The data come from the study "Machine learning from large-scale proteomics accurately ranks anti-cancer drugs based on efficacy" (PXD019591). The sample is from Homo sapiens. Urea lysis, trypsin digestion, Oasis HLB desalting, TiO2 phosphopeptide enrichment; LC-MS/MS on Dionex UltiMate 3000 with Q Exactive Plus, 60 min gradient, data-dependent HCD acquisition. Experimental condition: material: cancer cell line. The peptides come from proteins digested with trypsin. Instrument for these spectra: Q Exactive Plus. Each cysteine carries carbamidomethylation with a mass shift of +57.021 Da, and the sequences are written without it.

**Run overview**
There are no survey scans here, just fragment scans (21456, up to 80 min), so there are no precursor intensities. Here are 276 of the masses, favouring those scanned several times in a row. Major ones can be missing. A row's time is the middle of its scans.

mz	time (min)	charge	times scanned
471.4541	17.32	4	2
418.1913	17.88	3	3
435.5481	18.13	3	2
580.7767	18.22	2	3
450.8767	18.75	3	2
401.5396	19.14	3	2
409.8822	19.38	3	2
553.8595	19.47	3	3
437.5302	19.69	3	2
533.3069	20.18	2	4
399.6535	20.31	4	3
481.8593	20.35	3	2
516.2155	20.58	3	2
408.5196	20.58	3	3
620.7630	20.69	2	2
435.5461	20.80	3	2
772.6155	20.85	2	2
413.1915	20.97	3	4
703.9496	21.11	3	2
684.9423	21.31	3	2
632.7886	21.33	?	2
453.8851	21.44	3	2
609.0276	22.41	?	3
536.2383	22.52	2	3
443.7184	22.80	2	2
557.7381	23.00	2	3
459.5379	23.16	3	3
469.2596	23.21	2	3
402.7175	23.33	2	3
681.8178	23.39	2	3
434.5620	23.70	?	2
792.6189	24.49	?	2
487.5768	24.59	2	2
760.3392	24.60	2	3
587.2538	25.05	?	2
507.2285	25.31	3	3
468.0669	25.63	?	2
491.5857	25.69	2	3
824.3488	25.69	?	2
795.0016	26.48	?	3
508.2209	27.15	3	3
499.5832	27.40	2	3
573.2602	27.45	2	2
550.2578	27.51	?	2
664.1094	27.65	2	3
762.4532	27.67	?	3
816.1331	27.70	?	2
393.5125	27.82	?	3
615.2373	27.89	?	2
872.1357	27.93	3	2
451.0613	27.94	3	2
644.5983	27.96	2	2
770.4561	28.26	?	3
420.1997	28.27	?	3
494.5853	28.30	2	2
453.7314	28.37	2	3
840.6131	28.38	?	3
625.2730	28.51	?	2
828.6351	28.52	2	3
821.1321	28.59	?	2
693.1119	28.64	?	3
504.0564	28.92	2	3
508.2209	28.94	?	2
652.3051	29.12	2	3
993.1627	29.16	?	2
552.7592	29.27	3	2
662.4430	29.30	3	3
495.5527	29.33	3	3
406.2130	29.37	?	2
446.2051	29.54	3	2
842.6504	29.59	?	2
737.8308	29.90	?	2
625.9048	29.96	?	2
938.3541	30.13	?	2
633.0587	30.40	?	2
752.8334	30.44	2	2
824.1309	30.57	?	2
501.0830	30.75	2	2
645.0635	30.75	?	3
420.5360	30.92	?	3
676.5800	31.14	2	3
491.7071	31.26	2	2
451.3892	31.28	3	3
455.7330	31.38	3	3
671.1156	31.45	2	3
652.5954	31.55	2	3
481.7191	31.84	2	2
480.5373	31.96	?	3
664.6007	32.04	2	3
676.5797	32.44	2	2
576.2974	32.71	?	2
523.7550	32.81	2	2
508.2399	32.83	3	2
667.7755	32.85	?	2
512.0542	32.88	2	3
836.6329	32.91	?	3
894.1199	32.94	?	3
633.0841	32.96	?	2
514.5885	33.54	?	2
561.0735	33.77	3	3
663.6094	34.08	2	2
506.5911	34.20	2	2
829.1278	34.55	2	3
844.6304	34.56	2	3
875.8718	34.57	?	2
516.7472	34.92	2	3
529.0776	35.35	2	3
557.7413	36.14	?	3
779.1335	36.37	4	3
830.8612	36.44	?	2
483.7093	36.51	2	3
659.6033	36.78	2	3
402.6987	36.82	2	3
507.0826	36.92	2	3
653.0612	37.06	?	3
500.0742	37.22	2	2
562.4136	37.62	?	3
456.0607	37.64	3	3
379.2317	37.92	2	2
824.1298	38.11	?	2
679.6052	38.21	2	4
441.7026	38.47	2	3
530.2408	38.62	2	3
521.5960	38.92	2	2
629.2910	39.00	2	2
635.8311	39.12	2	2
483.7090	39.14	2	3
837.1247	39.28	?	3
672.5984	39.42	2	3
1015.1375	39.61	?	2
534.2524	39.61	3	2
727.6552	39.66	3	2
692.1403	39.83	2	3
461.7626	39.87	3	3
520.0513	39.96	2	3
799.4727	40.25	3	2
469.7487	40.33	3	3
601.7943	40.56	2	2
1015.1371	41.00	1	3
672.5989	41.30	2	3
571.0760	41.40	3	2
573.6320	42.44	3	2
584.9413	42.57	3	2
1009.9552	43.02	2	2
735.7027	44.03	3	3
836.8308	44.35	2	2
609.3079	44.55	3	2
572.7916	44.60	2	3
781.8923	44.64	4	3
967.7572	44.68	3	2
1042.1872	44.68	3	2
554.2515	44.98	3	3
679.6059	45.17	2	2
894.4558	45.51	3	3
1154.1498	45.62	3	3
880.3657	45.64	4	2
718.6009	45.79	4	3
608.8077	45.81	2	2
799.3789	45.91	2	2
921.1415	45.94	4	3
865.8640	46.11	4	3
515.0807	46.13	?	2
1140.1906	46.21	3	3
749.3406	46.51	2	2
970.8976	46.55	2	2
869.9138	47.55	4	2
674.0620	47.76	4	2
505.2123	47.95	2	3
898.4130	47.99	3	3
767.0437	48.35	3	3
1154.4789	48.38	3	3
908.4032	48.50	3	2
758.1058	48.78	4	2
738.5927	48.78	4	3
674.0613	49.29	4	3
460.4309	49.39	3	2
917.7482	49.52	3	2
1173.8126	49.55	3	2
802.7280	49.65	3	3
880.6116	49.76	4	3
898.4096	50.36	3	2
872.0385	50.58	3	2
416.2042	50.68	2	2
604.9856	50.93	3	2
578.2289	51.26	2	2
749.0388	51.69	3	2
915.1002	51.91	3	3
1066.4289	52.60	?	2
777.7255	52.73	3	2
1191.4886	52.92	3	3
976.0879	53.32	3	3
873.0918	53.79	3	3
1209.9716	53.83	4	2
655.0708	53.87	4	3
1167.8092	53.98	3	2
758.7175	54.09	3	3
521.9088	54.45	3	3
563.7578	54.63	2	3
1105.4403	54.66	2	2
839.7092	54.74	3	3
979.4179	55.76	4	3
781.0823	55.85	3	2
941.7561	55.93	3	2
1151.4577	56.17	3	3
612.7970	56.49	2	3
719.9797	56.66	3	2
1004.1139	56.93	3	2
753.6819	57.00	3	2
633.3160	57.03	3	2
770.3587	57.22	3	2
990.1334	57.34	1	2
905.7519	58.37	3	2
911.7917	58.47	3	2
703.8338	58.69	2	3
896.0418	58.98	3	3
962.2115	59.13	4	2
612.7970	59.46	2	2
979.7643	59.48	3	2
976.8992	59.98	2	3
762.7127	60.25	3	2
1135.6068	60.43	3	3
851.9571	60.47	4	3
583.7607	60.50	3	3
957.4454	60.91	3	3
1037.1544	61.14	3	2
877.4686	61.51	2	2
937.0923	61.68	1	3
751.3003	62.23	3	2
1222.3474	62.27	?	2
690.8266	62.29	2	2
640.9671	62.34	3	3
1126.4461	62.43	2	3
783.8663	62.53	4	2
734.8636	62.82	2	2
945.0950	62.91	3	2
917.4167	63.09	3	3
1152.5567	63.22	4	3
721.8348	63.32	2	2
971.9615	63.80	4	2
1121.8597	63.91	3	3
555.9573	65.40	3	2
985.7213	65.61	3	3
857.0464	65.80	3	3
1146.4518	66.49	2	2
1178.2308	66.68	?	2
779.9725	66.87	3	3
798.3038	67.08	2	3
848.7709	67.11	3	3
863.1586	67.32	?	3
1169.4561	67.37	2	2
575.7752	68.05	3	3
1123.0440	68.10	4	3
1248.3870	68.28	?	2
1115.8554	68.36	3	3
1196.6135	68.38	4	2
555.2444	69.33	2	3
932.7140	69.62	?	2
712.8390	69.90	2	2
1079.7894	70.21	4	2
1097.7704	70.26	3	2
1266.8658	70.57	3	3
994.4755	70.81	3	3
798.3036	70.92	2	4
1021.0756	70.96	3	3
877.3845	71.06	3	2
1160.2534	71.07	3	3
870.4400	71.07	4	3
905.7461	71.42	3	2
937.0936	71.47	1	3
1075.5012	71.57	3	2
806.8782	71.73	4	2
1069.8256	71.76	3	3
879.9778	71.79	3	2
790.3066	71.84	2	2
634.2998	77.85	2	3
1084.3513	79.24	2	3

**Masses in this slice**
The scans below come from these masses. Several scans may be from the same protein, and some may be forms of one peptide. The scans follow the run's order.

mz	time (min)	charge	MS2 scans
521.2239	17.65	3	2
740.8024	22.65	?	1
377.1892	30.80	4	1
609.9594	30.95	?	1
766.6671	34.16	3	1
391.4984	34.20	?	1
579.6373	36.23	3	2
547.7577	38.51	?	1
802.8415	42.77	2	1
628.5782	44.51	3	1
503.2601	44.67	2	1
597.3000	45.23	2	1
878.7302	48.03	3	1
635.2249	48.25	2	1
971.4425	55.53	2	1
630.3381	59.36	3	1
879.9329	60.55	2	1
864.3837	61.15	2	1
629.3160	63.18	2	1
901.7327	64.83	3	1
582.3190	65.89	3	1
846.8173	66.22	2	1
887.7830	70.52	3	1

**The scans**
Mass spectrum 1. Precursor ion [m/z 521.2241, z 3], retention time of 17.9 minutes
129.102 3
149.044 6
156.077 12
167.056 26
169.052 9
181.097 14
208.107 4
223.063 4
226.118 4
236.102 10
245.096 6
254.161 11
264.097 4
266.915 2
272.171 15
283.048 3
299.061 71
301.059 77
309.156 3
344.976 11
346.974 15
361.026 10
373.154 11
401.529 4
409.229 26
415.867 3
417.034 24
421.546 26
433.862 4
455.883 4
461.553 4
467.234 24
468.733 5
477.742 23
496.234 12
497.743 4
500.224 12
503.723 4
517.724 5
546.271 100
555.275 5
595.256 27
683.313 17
Annotation:
156.077: y1
181.097: b2-CH4SO
245.096: b2
309.156: b3-CH4SO
373.154: b3
409.229: y3
497.743: y9-H3PO4++
546.271: y10-H3PO4++
595.256: y10++
Putative peptide: M(ox)PQPSSGRES(ph)PRH
Chance of being right: 75%
Not ruled out: M(ox)PQPS(ph)SGRESPRH 10%; M(ox)PQPSS(ph)GRESPRH 5%
Positional isomers that this scan does not fully resolve.
Protein: Isoform 2 of NADH dehydrogenase [ubiquinone] flavoprotein 3, mitochondrial (NDUFV3, P56181-2) (or a close relative)

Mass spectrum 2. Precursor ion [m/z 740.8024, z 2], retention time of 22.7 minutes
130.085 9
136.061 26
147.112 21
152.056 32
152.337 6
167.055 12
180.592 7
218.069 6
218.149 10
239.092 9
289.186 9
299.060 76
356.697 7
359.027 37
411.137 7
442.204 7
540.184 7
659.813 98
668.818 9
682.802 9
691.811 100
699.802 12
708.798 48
Annotation:
130.085: y1-NH3
147.112: y1
218.149: y2
289.186: y3
411.137: b3
442.204: b4-H3PO4
540.184: b4
691.811: prec-H3PO4++
708.798: prec-CH4SO++
Putative peptide: S(ph)RSESETSTM(ox)AAK
Chance of being right: 40%
Not ruled out: SRS(ph)ESETSTM(ox)AAK 30%; SRSES(ph)ETSTM(ox)AAK 5%; SRSESETS(ph)TM(ox)AAK 5%
Positional isomers that this scan does not fully resolve.
Protein: Protein ARK2N (ARK2N, Q96B23)

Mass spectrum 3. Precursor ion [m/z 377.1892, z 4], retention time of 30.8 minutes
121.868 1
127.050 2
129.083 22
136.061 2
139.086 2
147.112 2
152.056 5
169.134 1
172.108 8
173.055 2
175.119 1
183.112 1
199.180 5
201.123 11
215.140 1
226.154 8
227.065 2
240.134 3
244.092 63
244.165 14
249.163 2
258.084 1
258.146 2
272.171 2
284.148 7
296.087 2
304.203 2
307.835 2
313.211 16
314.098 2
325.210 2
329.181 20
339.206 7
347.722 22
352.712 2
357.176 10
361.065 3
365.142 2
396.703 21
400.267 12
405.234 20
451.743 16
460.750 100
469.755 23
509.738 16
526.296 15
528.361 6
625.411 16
Annotation:
147.112: y1
173.055: int. GD
226.154: y2-H2O
244.092: b3
244.165: y2
313.211: y5++
329.181: a4
347.722: y6-H3PO4++
357.176: b4
400.267: y3
405.234: y7-H3PO4++
469.755: y8-H3PO4++
509.738: y8-H2O++
526.296: y9-H3PO4++
528.361: y4
625.411: y5
Putative peptide: AGDLLEDS(ph)PKRPK
Chance of being right: 99%
Not ruled out: none
Protein: Hepatoma-derived growth factor (HDGF, P51858)

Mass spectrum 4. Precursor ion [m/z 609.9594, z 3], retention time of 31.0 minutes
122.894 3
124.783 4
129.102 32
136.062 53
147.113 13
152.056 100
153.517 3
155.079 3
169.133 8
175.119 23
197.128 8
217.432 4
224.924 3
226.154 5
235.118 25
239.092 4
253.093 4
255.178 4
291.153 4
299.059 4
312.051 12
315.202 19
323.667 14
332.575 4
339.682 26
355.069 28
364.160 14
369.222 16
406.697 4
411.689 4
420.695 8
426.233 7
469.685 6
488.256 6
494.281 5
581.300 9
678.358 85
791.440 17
Annotation:
129.102: y1-H2O
147.113: y1
291.153: y5++
315.202: y3
339.682: y6++
364.160: int. PHE
420.695: b9-H3PO4++
426.233: y4-H2O
469.685: b9++
494.281: y9++
581.300: y5
678.358: y6
791.440: y7
Putative peptide: ANSKSEGS(ph)PVLPHEPAK
Chance of being right: 65%
Not ruled out: ANSKS(ph)EGSPVLPHEPAK 15%; ANS(ph)KSEGSPVLPHEPAK 15%
Positional isomers that this scan does not fully resolve.
Protein: TRAF2 and NCK-interacting protein kinase (TNIK, Q9UKE5)

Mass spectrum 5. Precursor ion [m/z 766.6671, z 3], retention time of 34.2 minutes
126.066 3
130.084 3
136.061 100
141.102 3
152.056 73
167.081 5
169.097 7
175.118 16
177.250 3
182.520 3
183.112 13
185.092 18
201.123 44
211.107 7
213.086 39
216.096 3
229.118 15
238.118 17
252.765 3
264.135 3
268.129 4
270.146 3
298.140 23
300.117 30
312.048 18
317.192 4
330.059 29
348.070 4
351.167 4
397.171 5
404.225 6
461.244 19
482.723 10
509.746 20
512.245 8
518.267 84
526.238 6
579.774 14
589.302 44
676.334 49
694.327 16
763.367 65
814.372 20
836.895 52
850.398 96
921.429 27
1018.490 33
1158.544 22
Annotation:
141.102: int. PA-CO
167.081: int. SP-H2O
169.097: int. PA
175.118: y1
185.092: int. SP
201.123: a2
211.107: b2-H2O
213.086: int. PD
216.096: int. SAG
229.118: b2
298.140: b3-H2O
300.117: int. SPD
317.192: y3
397.171: int. SPDP
404.225: y4
461.244: y5
509.746: y12++
518.267: y6
579.774: y14-H3PO4++
589.302: y7
676.334: y8
694.327: y17-H3PO4++
763.367: y9
836.895: y20-H3PO4++
850.398: y10
921.429: y11
1018.490: y12
1158.544: y14-H3PO4
Putative peptide: EVSPDPSTTGAAS(ph)PASSSAGGSAAR
Chance of being right: 98%
Not ruled out: none
Protein: Endothelial transcription factor GATA-2 (GATA2, P23769)

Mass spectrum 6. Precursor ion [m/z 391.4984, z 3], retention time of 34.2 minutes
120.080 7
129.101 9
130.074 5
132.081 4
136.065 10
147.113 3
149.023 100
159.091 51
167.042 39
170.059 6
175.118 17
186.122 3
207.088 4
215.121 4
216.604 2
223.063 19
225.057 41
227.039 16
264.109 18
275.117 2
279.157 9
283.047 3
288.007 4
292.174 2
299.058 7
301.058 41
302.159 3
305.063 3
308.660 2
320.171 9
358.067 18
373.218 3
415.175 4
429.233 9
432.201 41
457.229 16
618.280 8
Annotation:
159.091: immonium W
175.118: y1
207.088: b2-H3PO4
216.604: y3++
305.063: b2
320.171: b3-H3PO4
415.175: y3-NH3
432.201: y3
457.229: b4-H3PO4
618.280: y4
Putative peptide: HS(ph)IHWPCR
Chance of being right: 99%
Not ruled out: none
Protein: X-ray repair cross-complementing protein 5 (XRCC5, P13010)

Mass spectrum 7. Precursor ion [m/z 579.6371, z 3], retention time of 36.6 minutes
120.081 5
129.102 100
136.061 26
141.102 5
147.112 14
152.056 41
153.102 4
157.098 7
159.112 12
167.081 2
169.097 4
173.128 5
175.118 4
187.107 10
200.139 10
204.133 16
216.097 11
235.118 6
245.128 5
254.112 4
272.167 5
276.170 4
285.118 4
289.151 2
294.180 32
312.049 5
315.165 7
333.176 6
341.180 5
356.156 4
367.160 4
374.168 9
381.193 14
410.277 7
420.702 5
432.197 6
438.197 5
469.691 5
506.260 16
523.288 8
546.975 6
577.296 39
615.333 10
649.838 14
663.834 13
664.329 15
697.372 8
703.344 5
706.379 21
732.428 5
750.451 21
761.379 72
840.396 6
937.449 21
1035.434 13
Annotation:
120.081: immonium F
129.102: y1-H2O
147.112: y1
187.107: y2-NH3
204.133: y2
289.151: y5++
315.165: y3-H2O
333.176: y3
341.180: int. PTAA
356.156: int. PFE-H2O
374.168: int. PFE
381.193: y7++
410.277: b4-H3PO4
546.975: prec-H3PO4+++
577.296: y5
615.333: y12++
649.838: y13-H3PO4++
664.329: y6
706.379: y14-H3PO4++
750.451: b8-H3PO4
761.379: y7
Putative peptide: KVLS(ph)PTAAKPSPFEGK
Chance of being right: 98%
Not ruled out: none
Protein: Serine/threonine-protein phosphatase 1 regulatory subunit 10 (PPP1R10, Q96QC0)

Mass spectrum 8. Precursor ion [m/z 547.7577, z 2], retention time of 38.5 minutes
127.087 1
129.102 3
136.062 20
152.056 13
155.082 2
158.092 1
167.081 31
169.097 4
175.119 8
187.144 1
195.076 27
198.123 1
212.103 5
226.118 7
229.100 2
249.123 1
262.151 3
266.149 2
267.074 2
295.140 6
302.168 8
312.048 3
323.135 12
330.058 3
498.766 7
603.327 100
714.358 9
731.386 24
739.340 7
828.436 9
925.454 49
Annotation:
158.092: y1-NH3
169.097: b2-H3PO4
175.119: y1
198.123: int. PQ-CO
226.118: int. PQ
229.100: int. PM
262.151: y2
266.149: b3-H3PO4
267.074: b2
302.168: y5++
498.766: prec-H3PO4++
603.327: y5
714.358: y6-NH3
731.386: y6
828.436: y7
Putative peptide: VS(ph)PQPMISR
Chance of being right: 99%
Not ruled out: none
Protein: SLAIN motif-containing protein 2 (SLAIN2, Q9P270)

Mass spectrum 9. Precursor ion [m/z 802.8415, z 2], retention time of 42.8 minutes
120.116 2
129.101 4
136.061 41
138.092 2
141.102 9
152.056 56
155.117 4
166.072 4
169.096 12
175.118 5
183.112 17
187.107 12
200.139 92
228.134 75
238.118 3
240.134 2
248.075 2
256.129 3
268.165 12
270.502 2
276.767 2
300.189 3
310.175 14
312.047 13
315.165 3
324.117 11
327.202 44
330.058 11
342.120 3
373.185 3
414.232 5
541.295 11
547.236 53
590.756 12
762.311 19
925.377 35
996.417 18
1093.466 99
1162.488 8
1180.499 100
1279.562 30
Annotation:
141.102: int. PA-CO
169.096: int. PA
175.118: y1
187.107: int. VS
200.139: a2
228.134: b2
238.118: int. SPA-H2O
256.129: int. SPA
300.189: int. LVS
310.175: b3-NH3
327.202: b3
342.120: y2
373.185: y3-H3PO4
414.232: b4
547.236: y9-H3PO4++
590.756: y10-H3PO4++
762.311: y6-H3PO4
925.377: y7-H3PO4
996.417: y8-H3PO4
1093.466: y9-H3PO4
1180.499: y10-H3PO4
1279.562: y11-H3PO4
Putative peptide: NLVSPAYCTQES(ph)R
Chance of being right: 90%
Not ruled out: NLVSPAYCT(ph)QESR 5%
Positional isomers that this scan does not fully resolve.
Protein: Gamma-taxilin (TXLNG, Q9NUQ3)

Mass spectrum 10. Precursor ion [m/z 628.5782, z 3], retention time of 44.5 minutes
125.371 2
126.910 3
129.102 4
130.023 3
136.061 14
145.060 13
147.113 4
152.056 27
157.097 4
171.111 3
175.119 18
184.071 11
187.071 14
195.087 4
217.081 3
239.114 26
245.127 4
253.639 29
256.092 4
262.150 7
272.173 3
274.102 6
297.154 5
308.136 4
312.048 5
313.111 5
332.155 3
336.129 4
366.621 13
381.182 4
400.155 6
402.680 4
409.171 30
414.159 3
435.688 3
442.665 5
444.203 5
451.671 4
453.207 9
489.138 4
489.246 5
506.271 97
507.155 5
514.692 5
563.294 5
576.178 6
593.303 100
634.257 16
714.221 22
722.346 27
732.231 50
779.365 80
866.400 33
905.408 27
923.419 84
Annotation:
145.060: int. GS
171.111: int. LG
175.119: y1
187.071: int. GE
217.081: int. ES
239.114: b2
245.127: y2-NH3
253.639: y4++
256.092: int. SGE-H2O
262.150: y2
274.102: int. SGE
297.154: y5++
308.136: b3-H3PO4
381.182: y7-H2O++
453.207: y9-H2O++
489.246: y4-NH3
506.271: y4
507.155: b4
576.178: b5-H3PO4
593.303: y5
722.346: y6
779.365: y7
866.400: y8
905.408: y9-H2O
923.419: y9
Putative peptide: THS(ph)TS(ph)SSLGSGESPFSR
Chance of being right: 35%
Not ruled out: THS(ph)TSS(ph)SLGSGESPFSR 20%; THS(ph)TSSS(ph)LGSGESPFSR 20%; THS(ph)T(ph)SSSLGSGESPFSR 10%
Positional isomers that this scan does not fully resolve.
Protein: Protein NDRG3 (NDRG3, Q9UGV2), if the peptide is right

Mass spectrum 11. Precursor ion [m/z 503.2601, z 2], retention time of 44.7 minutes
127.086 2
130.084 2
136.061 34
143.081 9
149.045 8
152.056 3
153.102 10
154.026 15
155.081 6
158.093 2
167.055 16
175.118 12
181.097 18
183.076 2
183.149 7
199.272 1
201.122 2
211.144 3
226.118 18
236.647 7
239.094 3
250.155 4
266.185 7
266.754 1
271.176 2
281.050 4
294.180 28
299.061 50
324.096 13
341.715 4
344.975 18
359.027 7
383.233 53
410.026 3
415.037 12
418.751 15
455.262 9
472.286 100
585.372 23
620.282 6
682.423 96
Annotation:
143.081: b2
158.093: y1-NH3
175.118: y1
183.149: int. PL-CO
201.122: int. SL
211.144: int. PL
226.118: b3-H3PO4
236.647: y4++
271.176: y2-NH3
324.096: b3
341.715: y6++
383.233: y7-H3PO4++
418.751: y8-H3PO4++
455.262: y4-NH3
472.286: y4
585.372: y5
682.423: y6
Putative peptide: AAT(ph)PLPSLR
Chance of being right: 99%
Not ruled out: none
Protein: TSC22 domain family protein 4 (TSC22D4, Q9Y3Q8)

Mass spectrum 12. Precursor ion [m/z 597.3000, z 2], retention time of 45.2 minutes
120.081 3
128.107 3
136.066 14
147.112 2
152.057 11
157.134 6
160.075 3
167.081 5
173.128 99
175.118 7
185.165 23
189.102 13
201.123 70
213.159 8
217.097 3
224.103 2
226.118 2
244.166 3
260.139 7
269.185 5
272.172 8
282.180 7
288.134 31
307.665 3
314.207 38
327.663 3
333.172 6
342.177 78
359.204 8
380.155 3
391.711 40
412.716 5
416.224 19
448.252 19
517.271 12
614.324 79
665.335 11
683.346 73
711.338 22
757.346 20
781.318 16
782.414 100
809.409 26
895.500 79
Annotation:
173.128: a2
175.118: y1
185.165: int. LV-CO
201.123: b2
213.159: int. LV
307.665: y6++
314.207: b3
342.177: y3-NH3
359.204: y3
380.155: int. LVS(ph)
391.711: y8-H3PO4++
416.224: y4
448.252: y9-H3PO4++
517.271: y5
614.324: y6
683.346: y7-H3PO4
781.318: y7
782.414: y8-H3PO4
895.500: y9-H3PO4
Putative peptide: SILVS(ph)PTGPSR
Chance of being right: 99%
Not ruled out: none
Protein: Ribosomal RNA processing protein 1 homolog B (RRP1B, Q14684)

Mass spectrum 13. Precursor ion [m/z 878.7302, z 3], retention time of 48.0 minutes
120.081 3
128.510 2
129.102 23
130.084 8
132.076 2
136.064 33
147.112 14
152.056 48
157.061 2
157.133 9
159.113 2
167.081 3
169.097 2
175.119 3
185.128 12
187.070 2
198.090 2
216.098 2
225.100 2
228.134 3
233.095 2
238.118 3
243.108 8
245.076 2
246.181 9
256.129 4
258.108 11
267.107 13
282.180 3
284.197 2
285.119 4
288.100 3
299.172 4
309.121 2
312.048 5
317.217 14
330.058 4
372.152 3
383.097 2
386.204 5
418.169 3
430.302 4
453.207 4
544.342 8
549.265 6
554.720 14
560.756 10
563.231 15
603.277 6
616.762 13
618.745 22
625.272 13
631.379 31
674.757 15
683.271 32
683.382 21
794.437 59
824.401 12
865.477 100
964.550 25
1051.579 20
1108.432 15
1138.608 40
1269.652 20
Annotation:
129.102: y1-H2O
130.084: y1-NH3
147.112: y1
157.133: int. LA-CO
159.113: y3++
169.097: int. PA
185.128: int. LA
187.070: int. DA
198.090: b3-H2O
216.098: b3
228.134: int. NL
243.108: int. NQ
245.076: int. ED
246.181: y2
258.108: int. QE
284.197: int. LAV
285.119: b4-H3PO4
299.172: int. NLA
317.217: y3
372.152: int. NQE
383.097: b4
386.204: int. SNLA
430.302: y4
453.207: b6-H3PO4
544.342: y5
554.720: b11++
618.745: b12++
631.379: y6
674.757: b13-NH3++
683.271: b13++
794.437: y7
865.477: y8
964.550: y9
1051.579: y10
1108.432: b11
1138.608: y11
1269.652: y12
Putative peptide: GGTS(ph)PAKEDANQEMSSVAYSNLAVK
Chance of being right: 98%
Not ruled out: none
Protein: Cbp/p300-interacting transactivator 1 (CITED1, Q99966)

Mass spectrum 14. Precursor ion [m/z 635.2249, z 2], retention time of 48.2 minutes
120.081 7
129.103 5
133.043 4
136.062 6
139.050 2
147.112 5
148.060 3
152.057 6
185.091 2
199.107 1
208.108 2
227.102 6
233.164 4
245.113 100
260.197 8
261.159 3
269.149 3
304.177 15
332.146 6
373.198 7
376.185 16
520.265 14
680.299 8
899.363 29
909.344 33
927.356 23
Annotation:
120.081: immonium F
133.043: immonium C(cam)
148.060: y1
185.091: int. SP
227.102: y2-H2O
245.113: y2
304.177: b2
332.146: y3
373.198: b3-H3PO4
520.265: b4-H3PO4
680.299: b5-H3PO4
927.356: b7-H3PO4
Putative peptide: RFS(ph)FCCSPE
Chance of being right: 99%
Not ruled out: none
Protein: Sequestosome-1 (SQSTM1, Q13501)

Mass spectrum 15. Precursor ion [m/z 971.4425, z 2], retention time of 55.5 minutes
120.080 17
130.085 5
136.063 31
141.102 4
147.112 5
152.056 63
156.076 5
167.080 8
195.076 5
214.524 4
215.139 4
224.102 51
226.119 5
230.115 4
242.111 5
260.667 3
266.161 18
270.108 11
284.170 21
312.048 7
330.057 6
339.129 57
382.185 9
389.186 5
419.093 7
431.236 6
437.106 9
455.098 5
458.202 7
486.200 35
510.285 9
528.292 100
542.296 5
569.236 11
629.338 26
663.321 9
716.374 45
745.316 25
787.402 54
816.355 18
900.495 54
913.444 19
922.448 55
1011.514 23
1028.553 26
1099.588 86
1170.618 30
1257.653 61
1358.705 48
Annotation:
120.080: immonium F
130.085: y1-NH3
147.112: y1
167.080: b2-H3PO4
224.102: b3-H3PO4
230.115: int. SAA
266.161: y2-H2O
270.108: int. PGD
284.170: y2
339.129: b4-H3PO4
382.185: int. PFH
419.093: b4-H2O
431.236: y3
437.106: b4
486.200: b5-H3PO4
510.285: y4-H2O
528.292: y4
629.338: y5
716.374: y6
745.316: b8-H3PO4
787.402: y7
816.355: b9-H3PO4
900.495: y8
922.448: prec-H3PO4++
1011.514: y9-NH3
1028.553: y9
1099.588: y10
1170.618: y11
1257.653: y12
1358.705: y13
Putative peptide: S(ph)PGDFTSAAQLASTPFHK
Chance of being right: 99%
Not ruled out: none
Protein: Mitotic checkpoint serine/threonine-protein kinase BUB1 (BUB1, O43683)

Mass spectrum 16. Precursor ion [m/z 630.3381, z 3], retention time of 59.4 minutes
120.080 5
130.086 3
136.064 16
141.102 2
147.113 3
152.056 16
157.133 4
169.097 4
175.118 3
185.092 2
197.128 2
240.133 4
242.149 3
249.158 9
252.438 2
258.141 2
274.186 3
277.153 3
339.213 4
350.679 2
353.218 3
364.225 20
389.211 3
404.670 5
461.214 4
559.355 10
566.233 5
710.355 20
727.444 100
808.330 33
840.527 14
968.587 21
Annotation:
141.102: int. PA-CO
169.097: int. PA
175.118: y1
240.133: int. PAA
242.149: int. IQ
339.213: b3-H3PO4
353.218: int. LPAA
364.225: y7++
404.670: b6++
461.214: b7++
559.355: y5
566.233: b4
710.355: b6-H3PO4
727.444: y7
808.330: b6
840.527: y8
968.587: y9
Putative peptide: RS(ph)LEQNIQLPAALLSR
Chance of being right: 99%
Not ruled out: none
Protein: DNA replication licensing factor MCM7 (MCM7, P33993)

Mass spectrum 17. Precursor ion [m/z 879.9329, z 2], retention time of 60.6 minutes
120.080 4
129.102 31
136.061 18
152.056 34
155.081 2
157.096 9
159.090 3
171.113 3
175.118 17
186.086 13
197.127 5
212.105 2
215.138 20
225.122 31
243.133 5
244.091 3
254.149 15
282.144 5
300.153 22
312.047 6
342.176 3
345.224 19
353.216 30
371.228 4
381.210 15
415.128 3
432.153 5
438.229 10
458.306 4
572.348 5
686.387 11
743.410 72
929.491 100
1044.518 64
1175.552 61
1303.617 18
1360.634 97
Annotation:
129.102: int. GV-CO
157.096: int. GV
159.090: immonium W
171.113: int. LG
175.118: y1
186.086: int. GQ
215.138: a2
225.122: b2-H2O
243.133: b2
282.144: b3-H2O
300.153: b3
342.176: int. NNL
345.224: y3
381.210: b4-H2O
432.153: int. GQMD
438.229: b5-H2O
458.306: y4
572.348: y5
686.387: y6
743.410: y7
929.491: y8
1044.518: y9
1175.552: y10
1303.617: y11
1360.634: y12
Putative peptide: ELGVGQMDWGNNLGLR
Chance of being right: 99%
Not ruled out: none
Protein: 182 kDa tankyrase-1-binding protein (TNKS1BP1, Q9C0C2)

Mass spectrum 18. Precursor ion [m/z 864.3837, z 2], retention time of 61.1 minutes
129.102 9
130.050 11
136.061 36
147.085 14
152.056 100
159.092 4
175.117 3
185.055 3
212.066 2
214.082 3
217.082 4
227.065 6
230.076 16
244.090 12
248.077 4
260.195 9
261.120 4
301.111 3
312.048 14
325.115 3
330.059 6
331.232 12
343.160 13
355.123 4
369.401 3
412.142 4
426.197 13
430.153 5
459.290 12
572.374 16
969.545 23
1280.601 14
Annotation:
129.102: y1-H2O
159.092: immonium W
214.082: b3-H2O
260.195: y2
301.111: b4-H2O
331.232: y3
430.153: b5-H2O
459.290: y4
572.374: y5
969.545: y8
1280.601: y11
Putative peptide: SSGSEGSS(ph)PNWLQALK
Chance of being right: 70%
Not ruled out: SSGSEGS(ph)SPNWLQALK 20%
Positional isomers that this scan does not fully resolve.
Protein: 182 kDa tankyrase-1-binding protein (TNKS1BP1, Q9C0C2)

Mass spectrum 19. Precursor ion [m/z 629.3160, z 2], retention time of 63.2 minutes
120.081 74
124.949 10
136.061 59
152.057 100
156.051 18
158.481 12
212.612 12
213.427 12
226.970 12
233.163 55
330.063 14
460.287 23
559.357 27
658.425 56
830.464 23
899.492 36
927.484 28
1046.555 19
Annotation:
120.081: immonium F
233.163: a2
460.287: y4
559.357: y5
658.425: y6
830.464: y8
899.492: y9-H3PO4
1046.555: y10-H3PO4
Putative peptide: LFS(ph)GDVVLTAR
Chance of being right: 99%
Not ruled out: none
Protein: Carbonyl reductase [NADPH] 1 (CBR1, P16152)

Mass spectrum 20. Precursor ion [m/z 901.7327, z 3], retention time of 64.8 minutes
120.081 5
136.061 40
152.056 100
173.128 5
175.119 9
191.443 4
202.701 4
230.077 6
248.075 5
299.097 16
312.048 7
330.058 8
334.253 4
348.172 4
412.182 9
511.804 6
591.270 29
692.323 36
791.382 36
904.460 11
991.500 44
Annotation:
175.119: y1
230.077: b2
299.097: b3-H2O
412.182: b4-H2O
591.270: y5
692.323: y6
791.382: y7
904.460: y8
991.500: y9
Putative peptide: DNSISPESDVDTAS(ph)TISLVTGETER
Chance of being right: 35%
Not ruled out: DNSISPES(ph)DVDTASTISLVTGETER 20%; DNSISPESDVDTAST(ph)ISLVTGETER 15%; DNSISPESDVDT(ph)ASTISLVTGETER 15%
Positional isomers that this scan does not fully resolve.
Protein: Centrosomal protein of 170 kDa (CEP170, Q5SW79)

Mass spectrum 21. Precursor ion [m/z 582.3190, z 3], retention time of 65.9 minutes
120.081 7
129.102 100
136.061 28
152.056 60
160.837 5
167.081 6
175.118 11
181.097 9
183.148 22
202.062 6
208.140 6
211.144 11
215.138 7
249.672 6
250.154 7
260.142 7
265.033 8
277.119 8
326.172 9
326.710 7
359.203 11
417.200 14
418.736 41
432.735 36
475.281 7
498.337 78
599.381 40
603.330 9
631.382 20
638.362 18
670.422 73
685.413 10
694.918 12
Annotation:
175.118: y1
249.672: y4++
260.142: b2
326.172: int. PLD
326.710: y6-H2O++
432.735: b8-H3PO4++
498.337: y4
599.381: y5
670.422: y6
Putative peptide: KMPLDLS(ph)PLATPIIR
Chance of being right: 90%
Not ruled out: none
Protein: Cyclic AMP-dependent transcription factor ATF-2 (ATF2, P15336)

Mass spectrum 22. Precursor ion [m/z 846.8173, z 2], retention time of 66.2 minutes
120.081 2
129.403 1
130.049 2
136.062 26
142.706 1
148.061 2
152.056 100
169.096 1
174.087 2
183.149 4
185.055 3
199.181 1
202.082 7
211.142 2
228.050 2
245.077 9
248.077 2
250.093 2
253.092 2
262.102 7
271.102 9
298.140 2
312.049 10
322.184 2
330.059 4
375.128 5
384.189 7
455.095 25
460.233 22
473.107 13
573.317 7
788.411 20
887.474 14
Annotation:
120.081: immonium F
130.049: y1-H2O
148.061: y1
174.087: a2
185.055: b2-NH3
202.082: b2
245.077: y2-NH3
262.102: y2
271.102: b3-H3PO4
384.189: b4-H3PO4
Putative peptide: NSS(ph)LLSFDNEDENE
Chance of being right: 60%
Not ruled out: NSSLLS(ph)FDNEDENE 25%
Positional isomers that this scan does not fully resolve.
Protein: Uncharacterized protein KIAA1143 (KIAA1143, Q96AT1)

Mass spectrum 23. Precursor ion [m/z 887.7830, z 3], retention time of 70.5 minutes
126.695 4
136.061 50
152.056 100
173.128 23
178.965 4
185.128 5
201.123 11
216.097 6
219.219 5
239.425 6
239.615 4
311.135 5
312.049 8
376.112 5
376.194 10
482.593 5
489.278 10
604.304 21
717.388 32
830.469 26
Annotation: none
Putative peptide: unknown

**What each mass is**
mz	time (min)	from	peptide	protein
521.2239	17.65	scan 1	M(ox)PQPSSGRES(ph)PRH (site uncertain)	NDUFV3 (or a close relative)
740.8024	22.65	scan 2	S(ph)RSESETSTM(ox)AAK (site uncertain)	ARK2N
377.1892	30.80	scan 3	AGDLLEDS(ph)PKRPK	HDGF
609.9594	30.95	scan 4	ANSKSEGS(ph)PVLPHEPAK (site uncertain)	TNIK
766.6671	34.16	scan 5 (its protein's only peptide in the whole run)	EVSPDPSTTGAAS(ph)PASSSAGGSAAR	GATA2 (rests on one peptide)
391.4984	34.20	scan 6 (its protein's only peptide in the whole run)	HS(ph)IHWPCR	XRCC5 (rests on one peptide)
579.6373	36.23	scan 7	KVLS(ph)PTAAKPSPFEGK	PPP1R10
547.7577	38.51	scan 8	VS(ph)PQPMISR	SLAIN2
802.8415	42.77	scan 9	NLVSPAYCTQES(ph)R (site uncertain)	TXLNG
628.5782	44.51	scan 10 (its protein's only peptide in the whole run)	THS(ph)TS(ph)SSLGSGESPFSR (only a guess)	NDRG3, if the peptide is right (rests on one peptide)
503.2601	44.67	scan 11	AAT(ph)PLPSLR	TSC22D4
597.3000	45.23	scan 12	SILVS(ph)PTGPSR	RRP1B
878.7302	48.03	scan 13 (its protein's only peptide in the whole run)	GGTS(ph)PAKEDANQEMSSVAYSNLAVK	CITED1 (rests on one peptide)
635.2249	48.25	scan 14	RFS(ph)FCCSPE	SQSTM1
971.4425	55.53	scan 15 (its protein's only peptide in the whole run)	S(ph)PGDFTSAAQLASTPFHK	BUB1 (rests on one peptide)
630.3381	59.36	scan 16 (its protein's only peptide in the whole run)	RS(ph)LEQNIQLPAALLSR	MCM7 (rests on one peptide)
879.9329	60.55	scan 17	ELGVGQMDWGNNLGLR	TNKS1BP1
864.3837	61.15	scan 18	SSGSEGSS(ph)PNWLQALK (site uncertain)	TNKS1BP1
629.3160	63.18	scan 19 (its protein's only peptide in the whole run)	LFS(ph)GDVVLTAR	CBR1 (rests on one peptide)
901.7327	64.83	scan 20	DNSISPESDVDTAS(ph)TISLVTGETER (site uncertain)	CEP170
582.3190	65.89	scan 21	KMPLDLS(ph)PLATPIIR	ATF2
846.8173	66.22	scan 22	NSS(ph)LLSFDNEDENE (site uncertain)	KIAA1143
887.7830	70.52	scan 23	not assigned	-

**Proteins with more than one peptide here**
- Scans 17 and 18: 2 peptides of 182 kDa tankyrase-1-binding protein (TNKS1BP1, Q9C0C2). These scans cover residues 1303-1318 and 1708-1723 of its 1729 residues.